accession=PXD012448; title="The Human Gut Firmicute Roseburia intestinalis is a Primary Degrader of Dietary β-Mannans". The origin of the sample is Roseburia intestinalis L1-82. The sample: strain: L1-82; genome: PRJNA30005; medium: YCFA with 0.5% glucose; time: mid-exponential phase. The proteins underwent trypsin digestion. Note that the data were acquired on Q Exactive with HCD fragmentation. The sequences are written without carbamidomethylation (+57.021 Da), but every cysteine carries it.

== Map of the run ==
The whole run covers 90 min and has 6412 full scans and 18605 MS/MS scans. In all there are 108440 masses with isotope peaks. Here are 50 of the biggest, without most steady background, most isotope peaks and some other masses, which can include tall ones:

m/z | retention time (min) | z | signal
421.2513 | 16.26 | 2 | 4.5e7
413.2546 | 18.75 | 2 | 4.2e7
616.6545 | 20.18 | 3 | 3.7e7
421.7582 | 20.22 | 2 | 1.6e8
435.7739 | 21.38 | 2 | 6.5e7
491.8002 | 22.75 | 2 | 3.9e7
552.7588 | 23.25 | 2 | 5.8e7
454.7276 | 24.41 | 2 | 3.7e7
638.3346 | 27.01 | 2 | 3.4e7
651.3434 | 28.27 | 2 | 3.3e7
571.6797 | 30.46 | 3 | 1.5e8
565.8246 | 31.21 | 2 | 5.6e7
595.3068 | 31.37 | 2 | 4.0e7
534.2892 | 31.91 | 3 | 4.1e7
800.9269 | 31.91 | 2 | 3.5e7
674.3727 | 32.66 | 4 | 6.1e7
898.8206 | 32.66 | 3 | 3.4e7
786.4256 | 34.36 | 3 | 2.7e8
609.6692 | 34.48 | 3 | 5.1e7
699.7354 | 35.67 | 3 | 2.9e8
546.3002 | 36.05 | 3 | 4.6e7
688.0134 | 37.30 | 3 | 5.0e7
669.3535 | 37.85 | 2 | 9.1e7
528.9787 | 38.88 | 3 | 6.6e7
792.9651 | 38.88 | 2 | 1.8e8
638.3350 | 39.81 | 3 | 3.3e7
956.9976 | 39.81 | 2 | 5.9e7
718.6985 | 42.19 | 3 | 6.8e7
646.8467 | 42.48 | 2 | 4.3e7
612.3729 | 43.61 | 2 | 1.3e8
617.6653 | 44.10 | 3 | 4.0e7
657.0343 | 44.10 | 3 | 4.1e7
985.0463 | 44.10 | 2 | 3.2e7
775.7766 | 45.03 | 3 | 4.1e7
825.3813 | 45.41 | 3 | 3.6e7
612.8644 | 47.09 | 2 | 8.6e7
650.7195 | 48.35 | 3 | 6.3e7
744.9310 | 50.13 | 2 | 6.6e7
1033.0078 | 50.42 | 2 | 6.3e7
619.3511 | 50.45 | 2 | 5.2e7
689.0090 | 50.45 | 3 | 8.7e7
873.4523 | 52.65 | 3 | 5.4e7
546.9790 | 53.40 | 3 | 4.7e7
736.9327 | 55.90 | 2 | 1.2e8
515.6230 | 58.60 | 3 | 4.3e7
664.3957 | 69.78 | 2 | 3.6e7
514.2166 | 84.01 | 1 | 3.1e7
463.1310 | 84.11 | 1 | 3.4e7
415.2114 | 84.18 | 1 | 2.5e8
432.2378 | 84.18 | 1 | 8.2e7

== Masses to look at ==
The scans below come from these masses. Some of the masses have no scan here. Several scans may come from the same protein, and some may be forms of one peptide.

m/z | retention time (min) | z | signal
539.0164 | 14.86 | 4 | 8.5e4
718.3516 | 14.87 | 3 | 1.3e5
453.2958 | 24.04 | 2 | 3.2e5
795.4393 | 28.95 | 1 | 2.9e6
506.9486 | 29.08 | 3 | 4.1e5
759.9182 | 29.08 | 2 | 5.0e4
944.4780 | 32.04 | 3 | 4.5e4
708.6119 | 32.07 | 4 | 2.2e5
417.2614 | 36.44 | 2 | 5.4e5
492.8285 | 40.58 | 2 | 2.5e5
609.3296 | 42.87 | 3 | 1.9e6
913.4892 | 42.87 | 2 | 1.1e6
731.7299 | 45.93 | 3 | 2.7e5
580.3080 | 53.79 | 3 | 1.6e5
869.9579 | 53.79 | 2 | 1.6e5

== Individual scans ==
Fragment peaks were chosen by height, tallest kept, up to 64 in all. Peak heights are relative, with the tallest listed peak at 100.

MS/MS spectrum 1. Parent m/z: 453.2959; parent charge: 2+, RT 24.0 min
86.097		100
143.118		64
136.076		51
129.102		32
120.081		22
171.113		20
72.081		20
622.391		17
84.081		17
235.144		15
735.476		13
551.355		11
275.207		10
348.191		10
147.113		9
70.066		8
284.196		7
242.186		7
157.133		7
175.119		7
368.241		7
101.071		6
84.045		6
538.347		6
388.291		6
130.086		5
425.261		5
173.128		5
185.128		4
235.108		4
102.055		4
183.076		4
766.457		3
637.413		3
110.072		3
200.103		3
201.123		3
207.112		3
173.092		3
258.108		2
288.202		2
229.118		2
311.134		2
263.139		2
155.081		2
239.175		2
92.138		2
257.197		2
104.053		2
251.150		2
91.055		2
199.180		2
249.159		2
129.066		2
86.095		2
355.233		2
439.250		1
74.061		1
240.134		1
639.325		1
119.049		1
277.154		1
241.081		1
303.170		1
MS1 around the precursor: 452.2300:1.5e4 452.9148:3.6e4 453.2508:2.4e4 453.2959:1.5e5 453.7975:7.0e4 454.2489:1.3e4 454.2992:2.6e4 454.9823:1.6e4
Candidate peptides: {"GLLAYLKK": "very strong, 99%"}
Matched peaks:
86.097		100 = L/I immonium
143.118		64 = a2
136.076		51 = Y immonium
129.102		32 = y1-H2O
120.081		22 = ?
171.113		20 = b2
72.081		20 = ?
622.391		17 = y5
84.081		17 = K-NH3 immonium
235.144		15 = ?
735.476		13 = y6
551.355		11 = y4
275.207		10 = y2
348.191		10 = int LAY
147.113		9 = y1
70.066		8 = ?
284.196		7 = b3
242.186		7 = int LK
157.133		7 = int LA-CO
175.119		7 = ?
368.241		7 = y6(2+)
101.071		6 = ?
84.045		6 = ?
538.347		6 = ?
388.291		6 = y3
130.086		5 = y1-NH3
425.261		5 = ?
173.128		5 = ?
185.128		4 = int LA
235.108		4 = int AY
102.055		4 = ?
183.076		4 = ?
766.457		3 = ?
637.413		3 = ?
110.072		3 = ?
200.103		3 = ?
201.123		3 = ?
207.112		3 = int AY-CO
173.092		3 = ?
258.108		2 = ?
288.202		2 = ?
229.118		2 = ?
311.134		2 = ?
263.139		2 = ?
155.081		2 = ?
239.175		2 = ?
92.138		2 = ?
257.197		2 = y2-H2O
104.053		2 = ?
251.150		2 = ?
91.055		2 = ?
199.180		2 = ?
249.159		2 = int YL-CO
129.066		2 = ?
86.095		2 = ?
355.233		2 = b4
439.250		1 = ?
74.061		1 = ?
240.134		1 = ?
639.325		1 = ?
119.049		1 = ?
277.154		1 = int YL
241.081		1 = ?
303.170		1 = ?
Likely co-fragmented peptide: YVEAQEVIHLR (3+), giving y1 175.119, b2 263.139, y2 288.202, y3 425.261, y4 538.347, y5 637.413, y6 766.457

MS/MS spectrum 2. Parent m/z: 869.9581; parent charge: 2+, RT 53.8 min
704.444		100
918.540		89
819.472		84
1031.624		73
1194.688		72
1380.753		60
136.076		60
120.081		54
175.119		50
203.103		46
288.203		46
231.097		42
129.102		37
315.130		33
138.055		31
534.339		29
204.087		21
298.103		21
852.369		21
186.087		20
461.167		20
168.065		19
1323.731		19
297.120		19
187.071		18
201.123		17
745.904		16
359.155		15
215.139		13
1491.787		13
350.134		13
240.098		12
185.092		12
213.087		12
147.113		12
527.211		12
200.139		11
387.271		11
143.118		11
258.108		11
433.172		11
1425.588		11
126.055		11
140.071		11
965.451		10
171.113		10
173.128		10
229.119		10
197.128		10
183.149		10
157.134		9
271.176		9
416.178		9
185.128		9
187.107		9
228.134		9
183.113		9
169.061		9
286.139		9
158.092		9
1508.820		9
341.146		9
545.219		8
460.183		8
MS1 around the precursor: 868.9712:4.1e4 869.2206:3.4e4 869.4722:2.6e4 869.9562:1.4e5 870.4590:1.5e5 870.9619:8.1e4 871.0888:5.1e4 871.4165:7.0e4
Candidate peptides: {"TEQGEYLVDGIFVLR": "very strong, 99%"}
Matched peaks:
704.444		100 = y6
918.540		89 = y8
819.472		84 = y7
1031.624		73 = y9
1194.688		72 = y10
1380.753		60 = y12
136.076		60 = Y immonium
120.081		54 = F immonium
175.119		50 = y1
203.103		46 = a2
288.203		46 = y2
231.097		42 = b2
129.102		37 = ?
315.130		33 = int EQG
138.055		31 = ?
534.339		29 = y4
204.087		21 = ?
298.103		21 = ?
852.369		21 = ?
186.087		20 = int QG
461.167		20 = ?
168.065		19 = ?
1323.731		19 = y11
297.120		19 = int EQG-H2O
187.071		18 = int GE
201.123		17 = ?
745.904		16 = y13-H2O(2+)
359.155		15 = b3
215.139		13 = ?
1491.787		13 = y13-NH3
350.134		13 = int GEY
240.098		12 = int EQ-H2O
185.092		12 = ?
213.087		12 = b2-H2O
147.113		12 = ?
527.211		12 = b5-H2O
200.139		11 = ?
387.271		11 = y3
143.118		11 = int GI-CO
258.108		11 = int EQ
433.172		11 = ?
1425.588		11 = ?
126.055		11 = ?
140.071		11 = ?
965.451		10 = ?
171.113		10 = int GI
173.128		10 = ?
229.119		10 = ?
197.128		10 = ?
183.149		10 = ?
157.134		9 = ?
271.176		9 = y2-NH3
416.178		9 = b4
185.128		9 = ?
187.107		9 = ?
228.134		9 = ?
183.113		9 = ?
169.061		9 = int GE-H2O
286.139		9 = int DGI
158.092		9 = y1-NH3
1508.820		9 = y13
341.146		9 = b3-H2O
545.219		8 = b5
460.183		8 = ?

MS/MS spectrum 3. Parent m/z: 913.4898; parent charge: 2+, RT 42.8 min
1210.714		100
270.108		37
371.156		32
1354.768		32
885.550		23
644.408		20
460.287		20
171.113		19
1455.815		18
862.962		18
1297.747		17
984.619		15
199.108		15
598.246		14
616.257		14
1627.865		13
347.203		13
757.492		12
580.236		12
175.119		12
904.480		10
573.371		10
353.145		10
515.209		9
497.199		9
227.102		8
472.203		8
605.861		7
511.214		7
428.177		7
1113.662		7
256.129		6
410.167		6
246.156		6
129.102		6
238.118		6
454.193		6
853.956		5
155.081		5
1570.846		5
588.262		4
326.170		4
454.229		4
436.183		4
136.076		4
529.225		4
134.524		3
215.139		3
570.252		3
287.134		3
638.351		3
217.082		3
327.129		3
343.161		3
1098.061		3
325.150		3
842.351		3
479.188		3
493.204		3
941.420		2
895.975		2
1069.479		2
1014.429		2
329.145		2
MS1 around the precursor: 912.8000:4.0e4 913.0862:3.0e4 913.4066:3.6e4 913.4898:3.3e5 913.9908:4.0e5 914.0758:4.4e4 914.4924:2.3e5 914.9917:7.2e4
Candidate peptides: {"TPGDTGSPEVQIAILTAR": "very strong, 99%"}
Matched peaks:
1210.714		100 = y11
270.108		37 = int PGD
371.156		32 = b4
1354.768		32 = y13
885.550		23 = y8
644.408		20 = y6
460.287		20 = y4
171.113		19 = a2
1455.815		18 = y14
862.962		18 = y17(2+)
1297.747		17 = y12
984.619		15 = y9
199.108		15 = b2
598.246		14 = b7-H2O
616.257		14 = b7
1627.865		13 = y16
347.203		13 = y3
757.492		12 = y7
580.236		12 = ?
175.119		12 = y1
904.480		10 = precursor-H2O(2+)
573.371		10 = y5
353.145		10 = b4-H2O
515.209		9 = int PGDTGS
497.199		9 = ?
227.102		8 = int PE
472.203		8 = b5
605.861		7 = y11(2+)
511.214		7 = b6-H2O
428.177		7 = int PGDTG
1113.662		7 = y10
256.129		6 = b3
410.167		6 = ?
246.156		6 = y2
129.102		6 = ?
238.118		6 = b3-H2O
454.193		6 = b5-H2O
853.956		5 = y17-H2O(2+)
155.081		5 = int PG
1570.846		5 = y15
588.262		4 = a7
326.170		4 = int PEV
454.229		4 = int PEVQ
436.183		4 = ?
136.076		4 = ?
529.225		4 = b6
134.524		3 = ?
215.139		3 = int LT
570.252		3 = ?
287.134		3 = ?
638.351		3 = int PEVQIA
217.082		3 = int DT
327.129		3 = ?
343.161		3 = a4
1098.061		3 = ?
325.150		3 = ?
842.351		3 = b9
479.188		3 = ?
493.204		3 = ?
941.420		2 = b10
895.975		2 = ?
1069.479		2 = b11
1014.429		2 = ?
329.145		2 = ?

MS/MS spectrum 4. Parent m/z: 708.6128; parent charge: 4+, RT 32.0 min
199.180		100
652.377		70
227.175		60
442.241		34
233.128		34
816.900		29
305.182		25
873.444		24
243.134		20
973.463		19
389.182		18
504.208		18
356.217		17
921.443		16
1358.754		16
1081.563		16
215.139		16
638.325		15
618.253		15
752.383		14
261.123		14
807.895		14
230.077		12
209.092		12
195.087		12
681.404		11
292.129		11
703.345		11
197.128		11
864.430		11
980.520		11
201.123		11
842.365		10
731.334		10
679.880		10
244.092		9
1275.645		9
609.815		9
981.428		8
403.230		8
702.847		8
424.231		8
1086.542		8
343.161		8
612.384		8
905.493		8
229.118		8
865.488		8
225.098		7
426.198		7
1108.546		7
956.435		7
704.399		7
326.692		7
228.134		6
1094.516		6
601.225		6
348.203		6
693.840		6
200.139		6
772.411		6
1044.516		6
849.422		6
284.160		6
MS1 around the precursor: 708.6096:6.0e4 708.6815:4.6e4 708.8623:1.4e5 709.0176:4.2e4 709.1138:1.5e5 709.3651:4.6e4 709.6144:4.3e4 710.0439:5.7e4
Candidate peptides: {"LIEPYQDNIIEVEGHTDNVPIHSAK": "very strong, 99%"}
Matched peaks:
199.180		100 = a2
652.377		70 = y6
227.175		60 = b2
442.241		34 = y4
233.128		34 = int PY-CO
816.900		29 = y15(2+)
305.182		25 = y3
873.444		24 = y16(2+)
243.134		20 = int IE
973.463		19 = b8
389.182		18 = int PYQ
504.208		18 = int PYQD
356.217		17 = b3
921.443		16 = ?
1358.754		16 = ?
1081.563		16 = y10
215.139		16 = int IE-CO
638.325		15 = y12(2+)
618.253		15 = int PYQDN
752.383		14 = y14(2+)
261.123		14 = int PY
807.895		14 = y15-H2O(2+)
230.077		12 = int DN
209.092		12 = ?
195.087		12 = int GH
681.404		11 = ?
292.129		11 = int YQ
703.345		11 = y13(2+)+i
197.128		11 = int VP
864.430		11 = ?
980.520		11 = y9
201.123		11 = y2-NH3
842.365		10 = ?
731.334		10 = int PYQDNI
679.880		10 = ?
244.092		9 = int QD
1275.645		9 = y12
609.815		9 = y11(2+)
981.428		8 = ?
403.230		8 = ?
702.847		8 = y13(2+)
424.231		8 = y4-H2O
1086.542		8 = b9
343.161		8 = int DNI
612.384		8 = ?
905.493		8 = ?
229.118		8 = int EV
865.488		8 = y8
225.098		7 = int HS
426.198		7 = int DNVP
1108.546		7 = y20(2+)
956.435		7 = b8-NH3
704.399		7 = ?
326.692		7 = y6(2+)
228.134		6 = int NI
1094.516		6 = ?
601.225		6 = ?
348.203		6 = int PIH
693.840		6 = y13-H2O(2+)
200.139		6 = y2-H2O
772.411		6 = ?
1044.516		6 = y19(2+)
849.422		6 = ?
284.160		6 = ?

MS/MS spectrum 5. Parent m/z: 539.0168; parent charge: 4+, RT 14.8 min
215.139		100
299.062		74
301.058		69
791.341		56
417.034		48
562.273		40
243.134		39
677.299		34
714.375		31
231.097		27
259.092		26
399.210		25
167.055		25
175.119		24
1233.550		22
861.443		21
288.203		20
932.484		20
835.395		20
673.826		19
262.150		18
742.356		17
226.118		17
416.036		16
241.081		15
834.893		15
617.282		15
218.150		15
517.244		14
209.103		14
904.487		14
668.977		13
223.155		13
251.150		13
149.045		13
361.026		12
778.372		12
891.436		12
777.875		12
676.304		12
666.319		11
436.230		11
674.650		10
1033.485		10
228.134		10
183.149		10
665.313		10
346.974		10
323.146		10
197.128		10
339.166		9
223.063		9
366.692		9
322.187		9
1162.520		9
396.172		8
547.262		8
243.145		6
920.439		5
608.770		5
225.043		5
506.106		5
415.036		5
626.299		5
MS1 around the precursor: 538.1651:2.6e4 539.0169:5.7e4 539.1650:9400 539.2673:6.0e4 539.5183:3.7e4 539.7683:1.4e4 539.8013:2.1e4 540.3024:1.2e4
Candidate peptides: {"IEELNAHLAENKNDYHSR": "very strong, 99%"}
Matched peaks:
215.139		100 = a2
299.062		74 = ?
301.058		69 = ?
791.341		56 = y6
417.034		48 = ?
562.273		40 = y4
243.134		39 = b2
677.299		34 = y5
714.375		31 = ?
231.097		27 = int EE-CO
259.092		26 = int EE
399.210		25 = y3
167.055		25 = ?
175.119		24 = y1
1233.550		22 = y10
861.443		21 = ?
288.203		20 = ?
932.484		20 = ?
835.395		20 = y14(2+)+i
673.826		19 = y11(2+)
262.150		18 = y2
742.356		17 = y12(2+)
226.118		17 = ?
416.036		16 = ?
241.081		15 = int EE-H2O
834.893		15 = y14(2+)
617.282		15 = y10(2+)
218.150		15 = ?
517.244		14 = y8(2+)
209.103		14 = int AH
904.487		14 = ?
668.977		13 = ?
223.155		13 = int HL-CO
251.150		13 = int HL
149.045		13 = ?
361.026		12 = ?
778.372		12 = y13(2+)+i
891.436		12 = y15(2+)
777.875		12 = y13(2+)
676.304		12 = ?
666.319		11 = ?
436.230		11 = int LNAH
674.650		10 = ?
1033.485		10 = y8
228.134		10 = int LN
183.149		10 = ?
665.313		10 = y11-NH3(2+)
346.974		10 = ?
323.146		10 = int NAH
197.128		10 = ?
339.166		9 = ?
223.063		9 = ?
366.692		9 = ?
322.187		9 = int AHL
1162.520		9 = y9
396.172		8 = y6(2+)
547.262		8 = ?
243.145		6 = int NK
920.439		5 = ?
608.770		5 = y10-NH3(2+)
225.043		5 = ?
506.106		5 = ?
415.036		5 = ?
626.299		5 = ?

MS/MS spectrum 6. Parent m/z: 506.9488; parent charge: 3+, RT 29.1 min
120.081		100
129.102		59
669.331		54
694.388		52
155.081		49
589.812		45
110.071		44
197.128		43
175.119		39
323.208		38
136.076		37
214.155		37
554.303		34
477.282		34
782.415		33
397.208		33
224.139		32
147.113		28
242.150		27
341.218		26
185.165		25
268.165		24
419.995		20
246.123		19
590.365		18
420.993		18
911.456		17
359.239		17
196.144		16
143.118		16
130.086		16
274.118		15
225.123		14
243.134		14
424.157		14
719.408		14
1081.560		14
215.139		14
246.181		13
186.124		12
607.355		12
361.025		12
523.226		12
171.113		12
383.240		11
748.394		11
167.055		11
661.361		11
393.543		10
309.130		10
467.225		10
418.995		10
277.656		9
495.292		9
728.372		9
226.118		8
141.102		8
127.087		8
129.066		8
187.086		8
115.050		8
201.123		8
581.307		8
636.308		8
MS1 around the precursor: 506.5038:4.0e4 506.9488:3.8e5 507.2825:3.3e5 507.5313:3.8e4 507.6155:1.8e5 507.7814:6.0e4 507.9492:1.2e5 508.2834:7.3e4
Candidate peptides: {"QLVPGLELDGNHVK": "very strong, 99%"}
Matched peaks:
120.081		100 = ?
129.102		59 = y1-H2O
669.331		54 = y6
694.388		52 = ?
155.081		49 = int PG
589.812		45 = y11(2+)
110.071		44 = H immonium
197.128		43 = int VP
175.119		39 = ?
323.208		38 = b3-H2O
136.076		37 = ?
214.155		37 = a2
554.303		34 = y5
477.282		34 = b5-H2O
782.415		33 = y7
397.208		33 = int PGLE
224.139		32 = b2-H2O
147.113		28 = y1
242.150		27 = b2
341.218		26 = b3
185.165		25 = ?
268.165		24 = int PGL
419.995		20 = ?
246.123		19 = ?
590.365		18 = b6-H2O
420.993		18 = ?
911.456		17 = y8
359.239		17 = ?
196.144		16 = ?
143.118		16 = int GL-CO
130.086		16 = y1-NH3
274.118		15 = ?
225.123		14 = b2-NH3
243.134		14 = int LE
424.157		14 = int DGNH
719.408		14 = b7-H2O
1081.560		14 = y10
215.139		14 = int LE-CO
246.181		13 = y2
186.124		12 = ?
607.355		12 = ?
361.025		12 = ?
523.226		12 = ?
171.113		12 = int GL
383.240		11 = y3
748.394		11 = ?
167.055		11 = ?
661.361		11 = ?
393.543		10 = y11(3+)
309.130		10 = int GNH
467.225		10 = ?
418.995		10 = ?
277.656		9 = y5(2+)
495.292		9 = b5
728.372		9 = ?
226.118		8 = ?
141.102		8 = ?
127.087		8 = int PG-CO
129.066		8 = ?
187.086		8 = ?
115.050		8 = ?
201.123		8 = ?
581.307		8 = ?
636.308		8 = ?

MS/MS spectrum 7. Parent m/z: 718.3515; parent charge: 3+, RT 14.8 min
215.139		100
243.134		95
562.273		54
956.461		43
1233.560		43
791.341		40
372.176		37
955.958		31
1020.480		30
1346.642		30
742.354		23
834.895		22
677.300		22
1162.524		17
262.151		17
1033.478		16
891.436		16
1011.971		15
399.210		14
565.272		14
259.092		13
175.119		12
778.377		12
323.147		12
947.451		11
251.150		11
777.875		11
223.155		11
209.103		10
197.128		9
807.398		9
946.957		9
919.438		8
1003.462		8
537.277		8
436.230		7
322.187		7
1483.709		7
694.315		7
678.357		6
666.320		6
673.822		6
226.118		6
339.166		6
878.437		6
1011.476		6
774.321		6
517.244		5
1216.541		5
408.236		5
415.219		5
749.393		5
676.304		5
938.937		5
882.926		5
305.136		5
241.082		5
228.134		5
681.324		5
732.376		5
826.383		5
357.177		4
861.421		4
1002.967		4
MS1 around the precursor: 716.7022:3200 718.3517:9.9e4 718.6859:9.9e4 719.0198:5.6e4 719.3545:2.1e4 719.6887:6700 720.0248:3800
Same neutral mass as scan 5, in a different charge state and at about the same time. Shared peaks include scan 5's y8(2+), y9, y10, y11(2+), y12(2+), y13(2+), y14(2+) and y15(2+).
Candidate peptides: {"IEELNAHLAENKNDYHSR": "very strong, 99%"}
Matched peaks:
215.139		100 = a2
243.134		95 = b2
562.273		54 = y4
956.461		43 = y16(2+)+i
1233.560		43 = y10
791.341		40 = y6
372.176		37 = b3
955.958		31 = y16(2+)
1020.480		30 = y17(2+)
1346.642		30 = y11
742.354		23 = y12(2+)
834.895		22 = y14(2+)
677.300		22 = y5
1162.524		17 = y9
262.151		17 = y2
1033.478		16 = y8
891.436		16 = y15(2+)
1011.971		15 = y17-NH3(2+)
399.210		14 = y3
565.272		14 = ?
259.092		13 = int EE
175.119		12 = y1
778.377		12 = y13(2+)+i
323.147		12 = int NAH
947.451		11 = y16-NH3(2+)
251.150		11 = int HL
777.875		11 = y13(2+)
223.155		11 = int HL-CO
209.103		10 = int AH
197.128		9 = ?
807.398		9 = b7
946.957		9 = y16-H2O(2+)
919.438		8 = y7
1003.462		8 = ?
537.277		8 = ?
436.230		7 = int LNAH
322.187		7 = int AHL
1483.709		7 = y12
694.315		7 = ?
678.357		6 = ?
666.320		6 = ?
673.822		6 = y11(2+)
226.118		6 = ?
339.166		6 = int ELN-H2O
878.437		6 = ?
1011.476		6 = y17-H2O(2+)
774.321		6 = y6-NH3
517.244		5 = y8(2+)
1216.541		5 = y10-NH3
408.236		5 = ?
415.219		5 = ?
749.393		5 = ?
676.304		5 = ?
938.937		5 = ?
882.926		5 = y15-NH3(2+)
305.136		5 = ?
241.082		5 = int EE-H2O
228.134		5 = int LN
681.324		5 = ?
732.376		5 = ?
826.383		5 = y14-NH3(2+)
357.177		4 = int ELN
861.421		4 = ?
1002.967		4 = ?

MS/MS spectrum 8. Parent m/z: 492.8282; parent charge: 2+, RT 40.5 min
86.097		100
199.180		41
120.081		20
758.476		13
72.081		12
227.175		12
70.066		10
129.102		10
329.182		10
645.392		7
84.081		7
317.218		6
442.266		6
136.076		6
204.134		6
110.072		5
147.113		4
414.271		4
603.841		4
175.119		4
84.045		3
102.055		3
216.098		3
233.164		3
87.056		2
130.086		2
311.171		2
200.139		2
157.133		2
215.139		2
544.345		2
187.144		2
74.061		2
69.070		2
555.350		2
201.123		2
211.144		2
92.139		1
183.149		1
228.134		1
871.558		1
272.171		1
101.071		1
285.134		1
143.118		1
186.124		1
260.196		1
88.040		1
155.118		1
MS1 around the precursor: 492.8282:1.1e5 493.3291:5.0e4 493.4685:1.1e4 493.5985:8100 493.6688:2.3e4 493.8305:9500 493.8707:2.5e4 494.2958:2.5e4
Candidate peptides: unidentified

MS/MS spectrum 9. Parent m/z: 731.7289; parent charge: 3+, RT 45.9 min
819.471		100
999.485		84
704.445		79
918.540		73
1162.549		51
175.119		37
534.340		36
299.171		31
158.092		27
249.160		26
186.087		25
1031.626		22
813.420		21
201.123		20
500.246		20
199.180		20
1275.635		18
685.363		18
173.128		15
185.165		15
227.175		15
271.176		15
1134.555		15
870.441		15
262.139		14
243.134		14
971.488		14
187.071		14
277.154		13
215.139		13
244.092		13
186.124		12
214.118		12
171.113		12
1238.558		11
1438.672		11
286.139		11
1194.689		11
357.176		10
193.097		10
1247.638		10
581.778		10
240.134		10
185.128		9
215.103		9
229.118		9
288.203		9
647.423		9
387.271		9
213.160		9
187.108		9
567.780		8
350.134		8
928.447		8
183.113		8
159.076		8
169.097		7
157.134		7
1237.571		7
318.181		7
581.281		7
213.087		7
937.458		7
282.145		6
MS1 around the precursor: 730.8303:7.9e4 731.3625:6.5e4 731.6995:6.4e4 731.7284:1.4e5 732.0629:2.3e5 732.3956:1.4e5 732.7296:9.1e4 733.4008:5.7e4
Against scan 2, this peptide measures about 454.26 Da heavier. The peaks in common include scan 2's y2, y3, y4, y6, y7, y8, y9 and y10. Shifted by that mass: scan 2's b2 to 685.363 (b7 here), b3 to 813.420 (b8 here), b4 to 870.441 (b9 here), b5 to 999.485 (b10 here).
Candidate peptides: {"AGGLRTEQGEYLVDGIFVLR": "very strong, 99%"}
Matched peaks:
819.471		100 = y7
999.485		84 = b10
704.445		79 = y6
918.540		73 = y8
1162.549		51 = b11
175.119		37 = y1
534.340		36 = y4
299.171		31 = b4
158.092		27 = a3
249.160		26 = int YL-CO
186.087		25 = b3
1031.626		22 = y9
813.420		21 = b8
201.123		20 = ?
500.246		20 = b10(2+)
199.180		20 = ?
1275.635		18 = b12
685.363		18 = b7
173.128		15 = ?
185.165		15 = int LV-CO
227.175		15 = ?
271.176		15 = y2-NH3
1134.555		15 = a11
870.441		15 = b9
262.139		14 = ?
243.134		14 = ?
971.488		14 = a10
187.071		14 = int GE
277.154		13 = int YL
215.139		13 = ?
244.092		13 = ?
186.124		12 = ?
214.118		12 = ?
171.113		12 = int GL
1238.558		11 = ?
1438.672		11 = ?
286.139		11 = int DGI
1194.689		11 = y10
357.176		10 = ?
193.097		10 = ?
1247.638		10 = a12
581.778		10 = b11(2+)
240.134		10 = ?
185.128		9 = ?
215.103		9 = int VD
229.118		9 = ?
288.203		9 = y2
647.423		9 = y5
387.271		9 = y3
213.160		9 = int LV
187.108		9 = int VD-CO
567.780		8 = ?
350.134		8 = int GEY
928.447		8 = ?
183.113		8 = ?
159.076		8 = int GE-CO
169.097		7 = ?
157.134		7 = ?
1237.571		7 = ?
318.181		7 = int GIF
581.281		7 = ?
213.087		7 = ?
937.458		7 = ?
282.145		6 = ?

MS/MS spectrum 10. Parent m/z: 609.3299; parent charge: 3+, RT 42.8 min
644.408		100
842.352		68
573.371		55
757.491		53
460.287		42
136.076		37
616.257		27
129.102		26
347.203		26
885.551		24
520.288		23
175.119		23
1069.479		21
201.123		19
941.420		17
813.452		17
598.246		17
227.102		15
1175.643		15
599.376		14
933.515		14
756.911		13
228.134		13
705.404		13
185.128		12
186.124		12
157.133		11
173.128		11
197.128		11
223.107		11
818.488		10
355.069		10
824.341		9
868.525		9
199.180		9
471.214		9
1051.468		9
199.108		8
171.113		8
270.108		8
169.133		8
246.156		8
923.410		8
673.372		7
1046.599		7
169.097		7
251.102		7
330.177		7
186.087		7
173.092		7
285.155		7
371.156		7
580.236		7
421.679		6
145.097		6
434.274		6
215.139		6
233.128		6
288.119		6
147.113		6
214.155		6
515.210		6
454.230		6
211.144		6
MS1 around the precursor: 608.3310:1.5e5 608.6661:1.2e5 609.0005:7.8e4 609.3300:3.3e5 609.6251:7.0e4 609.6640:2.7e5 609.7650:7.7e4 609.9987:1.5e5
Same neutral mass as scan 3, in a different charge state and at about the same time. Recurring here: that scan's y1, y2, y3, y4, y5, y6, y7 and y8.
Candidate peptides: {"TPGDTGSPEVQIAILTAR": "very strong, 98%"}
Matched peaks:
644.408		100 = y6
842.352		68 = b9
573.371		55 = y5
757.491		53 = y7
460.287		42 = y4
136.076		37 = ?
616.257		27 = b7
129.102		26 = ?
347.203		26 = y3
885.551		24 = y8
520.288		23 = ?
175.119		23 = y1
1069.479		21 = b11
201.123		19 = ?
941.420		17 = b10
813.452		17 = ?
598.246		17 = b7-H2O
227.102		15 = int PE
1175.643		15 = ?
599.376		14 = ?
933.515		14 = ?
756.911		13 = ?
228.134		13 = a3
705.404		13 = ?
185.128		12 = int IA
186.124		12 = ?
157.133		11 = int IA-CO
173.128		11 = ?
197.128		11 = int LT-H2O
223.107		11 = ?
818.488		10 = ?
355.069		10 = ?
824.341		9 = b9-H2O
868.525		9 = y8-NH3
199.180		9 = ?
471.214		9 = ?
1051.468		9 = b11-H2O
199.108		8 = b2
171.113		8 = a2
270.108		8 = int PGD
169.133		8 = ?
246.156		8 = y2
923.410		8 = b10-H2O
673.372		7 = ?
1046.599		7 = ?
169.097		7 = ?
251.102		7 = ?
330.177		7 = y3-NH3
186.087		7 = ?
173.092		7 = int TA
285.155		7 = ?
371.156		7 = b4
580.236		7 = ?
421.679		6 = ?
145.097		6 = int TA-CO
434.274		6 = y8-H2O(2+)
215.139		6 = int LT
233.128		6 = ?
288.119		6 = ?
147.113		6 = ?
214.155		6 = ?
515.210		6 = int PGDTGS
454.230		6 = int PEVQ
211.144		6 = ?

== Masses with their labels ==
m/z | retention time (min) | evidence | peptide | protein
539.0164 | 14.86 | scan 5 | IEELNAHLAENKNDYHSR | rpsO
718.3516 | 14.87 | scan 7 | IEELNAHLAENKNDYHSR | rpsO
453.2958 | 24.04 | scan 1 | GLLAYLKK | rpsO
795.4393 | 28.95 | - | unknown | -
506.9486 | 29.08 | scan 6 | QLVPGLELDGNHVK | Pyridine nucleotide-disulfide oxidoreductase (C7GG14)
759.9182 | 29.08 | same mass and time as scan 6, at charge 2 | QLVPGLELDGNHVK | Pyridine nucleotide-disulfide oxidoreductase (C7GG14)
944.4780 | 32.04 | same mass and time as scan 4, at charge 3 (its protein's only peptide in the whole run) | LIEPYQDNIIEVEGHTDNVPIHSAK | OmpA family protein (C7GBV0) (rests on one peptide)
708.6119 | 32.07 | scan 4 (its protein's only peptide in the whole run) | LIEPYQDNIIEVEGHTDNVPIHSAK | OmpA family protein (C7GBV0) (rests on one peptide)
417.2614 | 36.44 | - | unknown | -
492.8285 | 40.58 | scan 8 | unknown | -
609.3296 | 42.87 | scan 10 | TPGDTGSPEVQIAILTAR | rpsO
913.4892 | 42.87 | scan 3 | TPGDTGSPEVQIAILTAR | rpsO
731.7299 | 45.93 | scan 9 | AGGLRTEQGEYLVDGIFVLR | Pyridine nucleotide-disulfide oxidoreductase (C7GG14)
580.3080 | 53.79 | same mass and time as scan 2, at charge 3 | TEQGEYLVDGIFVLR | Pyridine nucleotide-disulfide oxidoreductase (C7GG14)
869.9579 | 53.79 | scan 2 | TEQGEYLVDGIFVLR | Pyridine nucleotide-disulfide oxidoreductase (C7GG14)

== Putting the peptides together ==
- Scans 1, 3, 5, 7 and 10: 3 peptides of Small ribosomal subunit protein uS15 (rpsO, C7GDK1). These scans cover residues 17-52 and 64-71 of its 88 residues.
- Scans 2, 6 and 9: 3 peptides of Pyridine nucleotide-disulfide oxidoreductase (ROSINTL182_08874, C7GG14). These scans cover residues 203-222 and 229-242 of its 295 residues.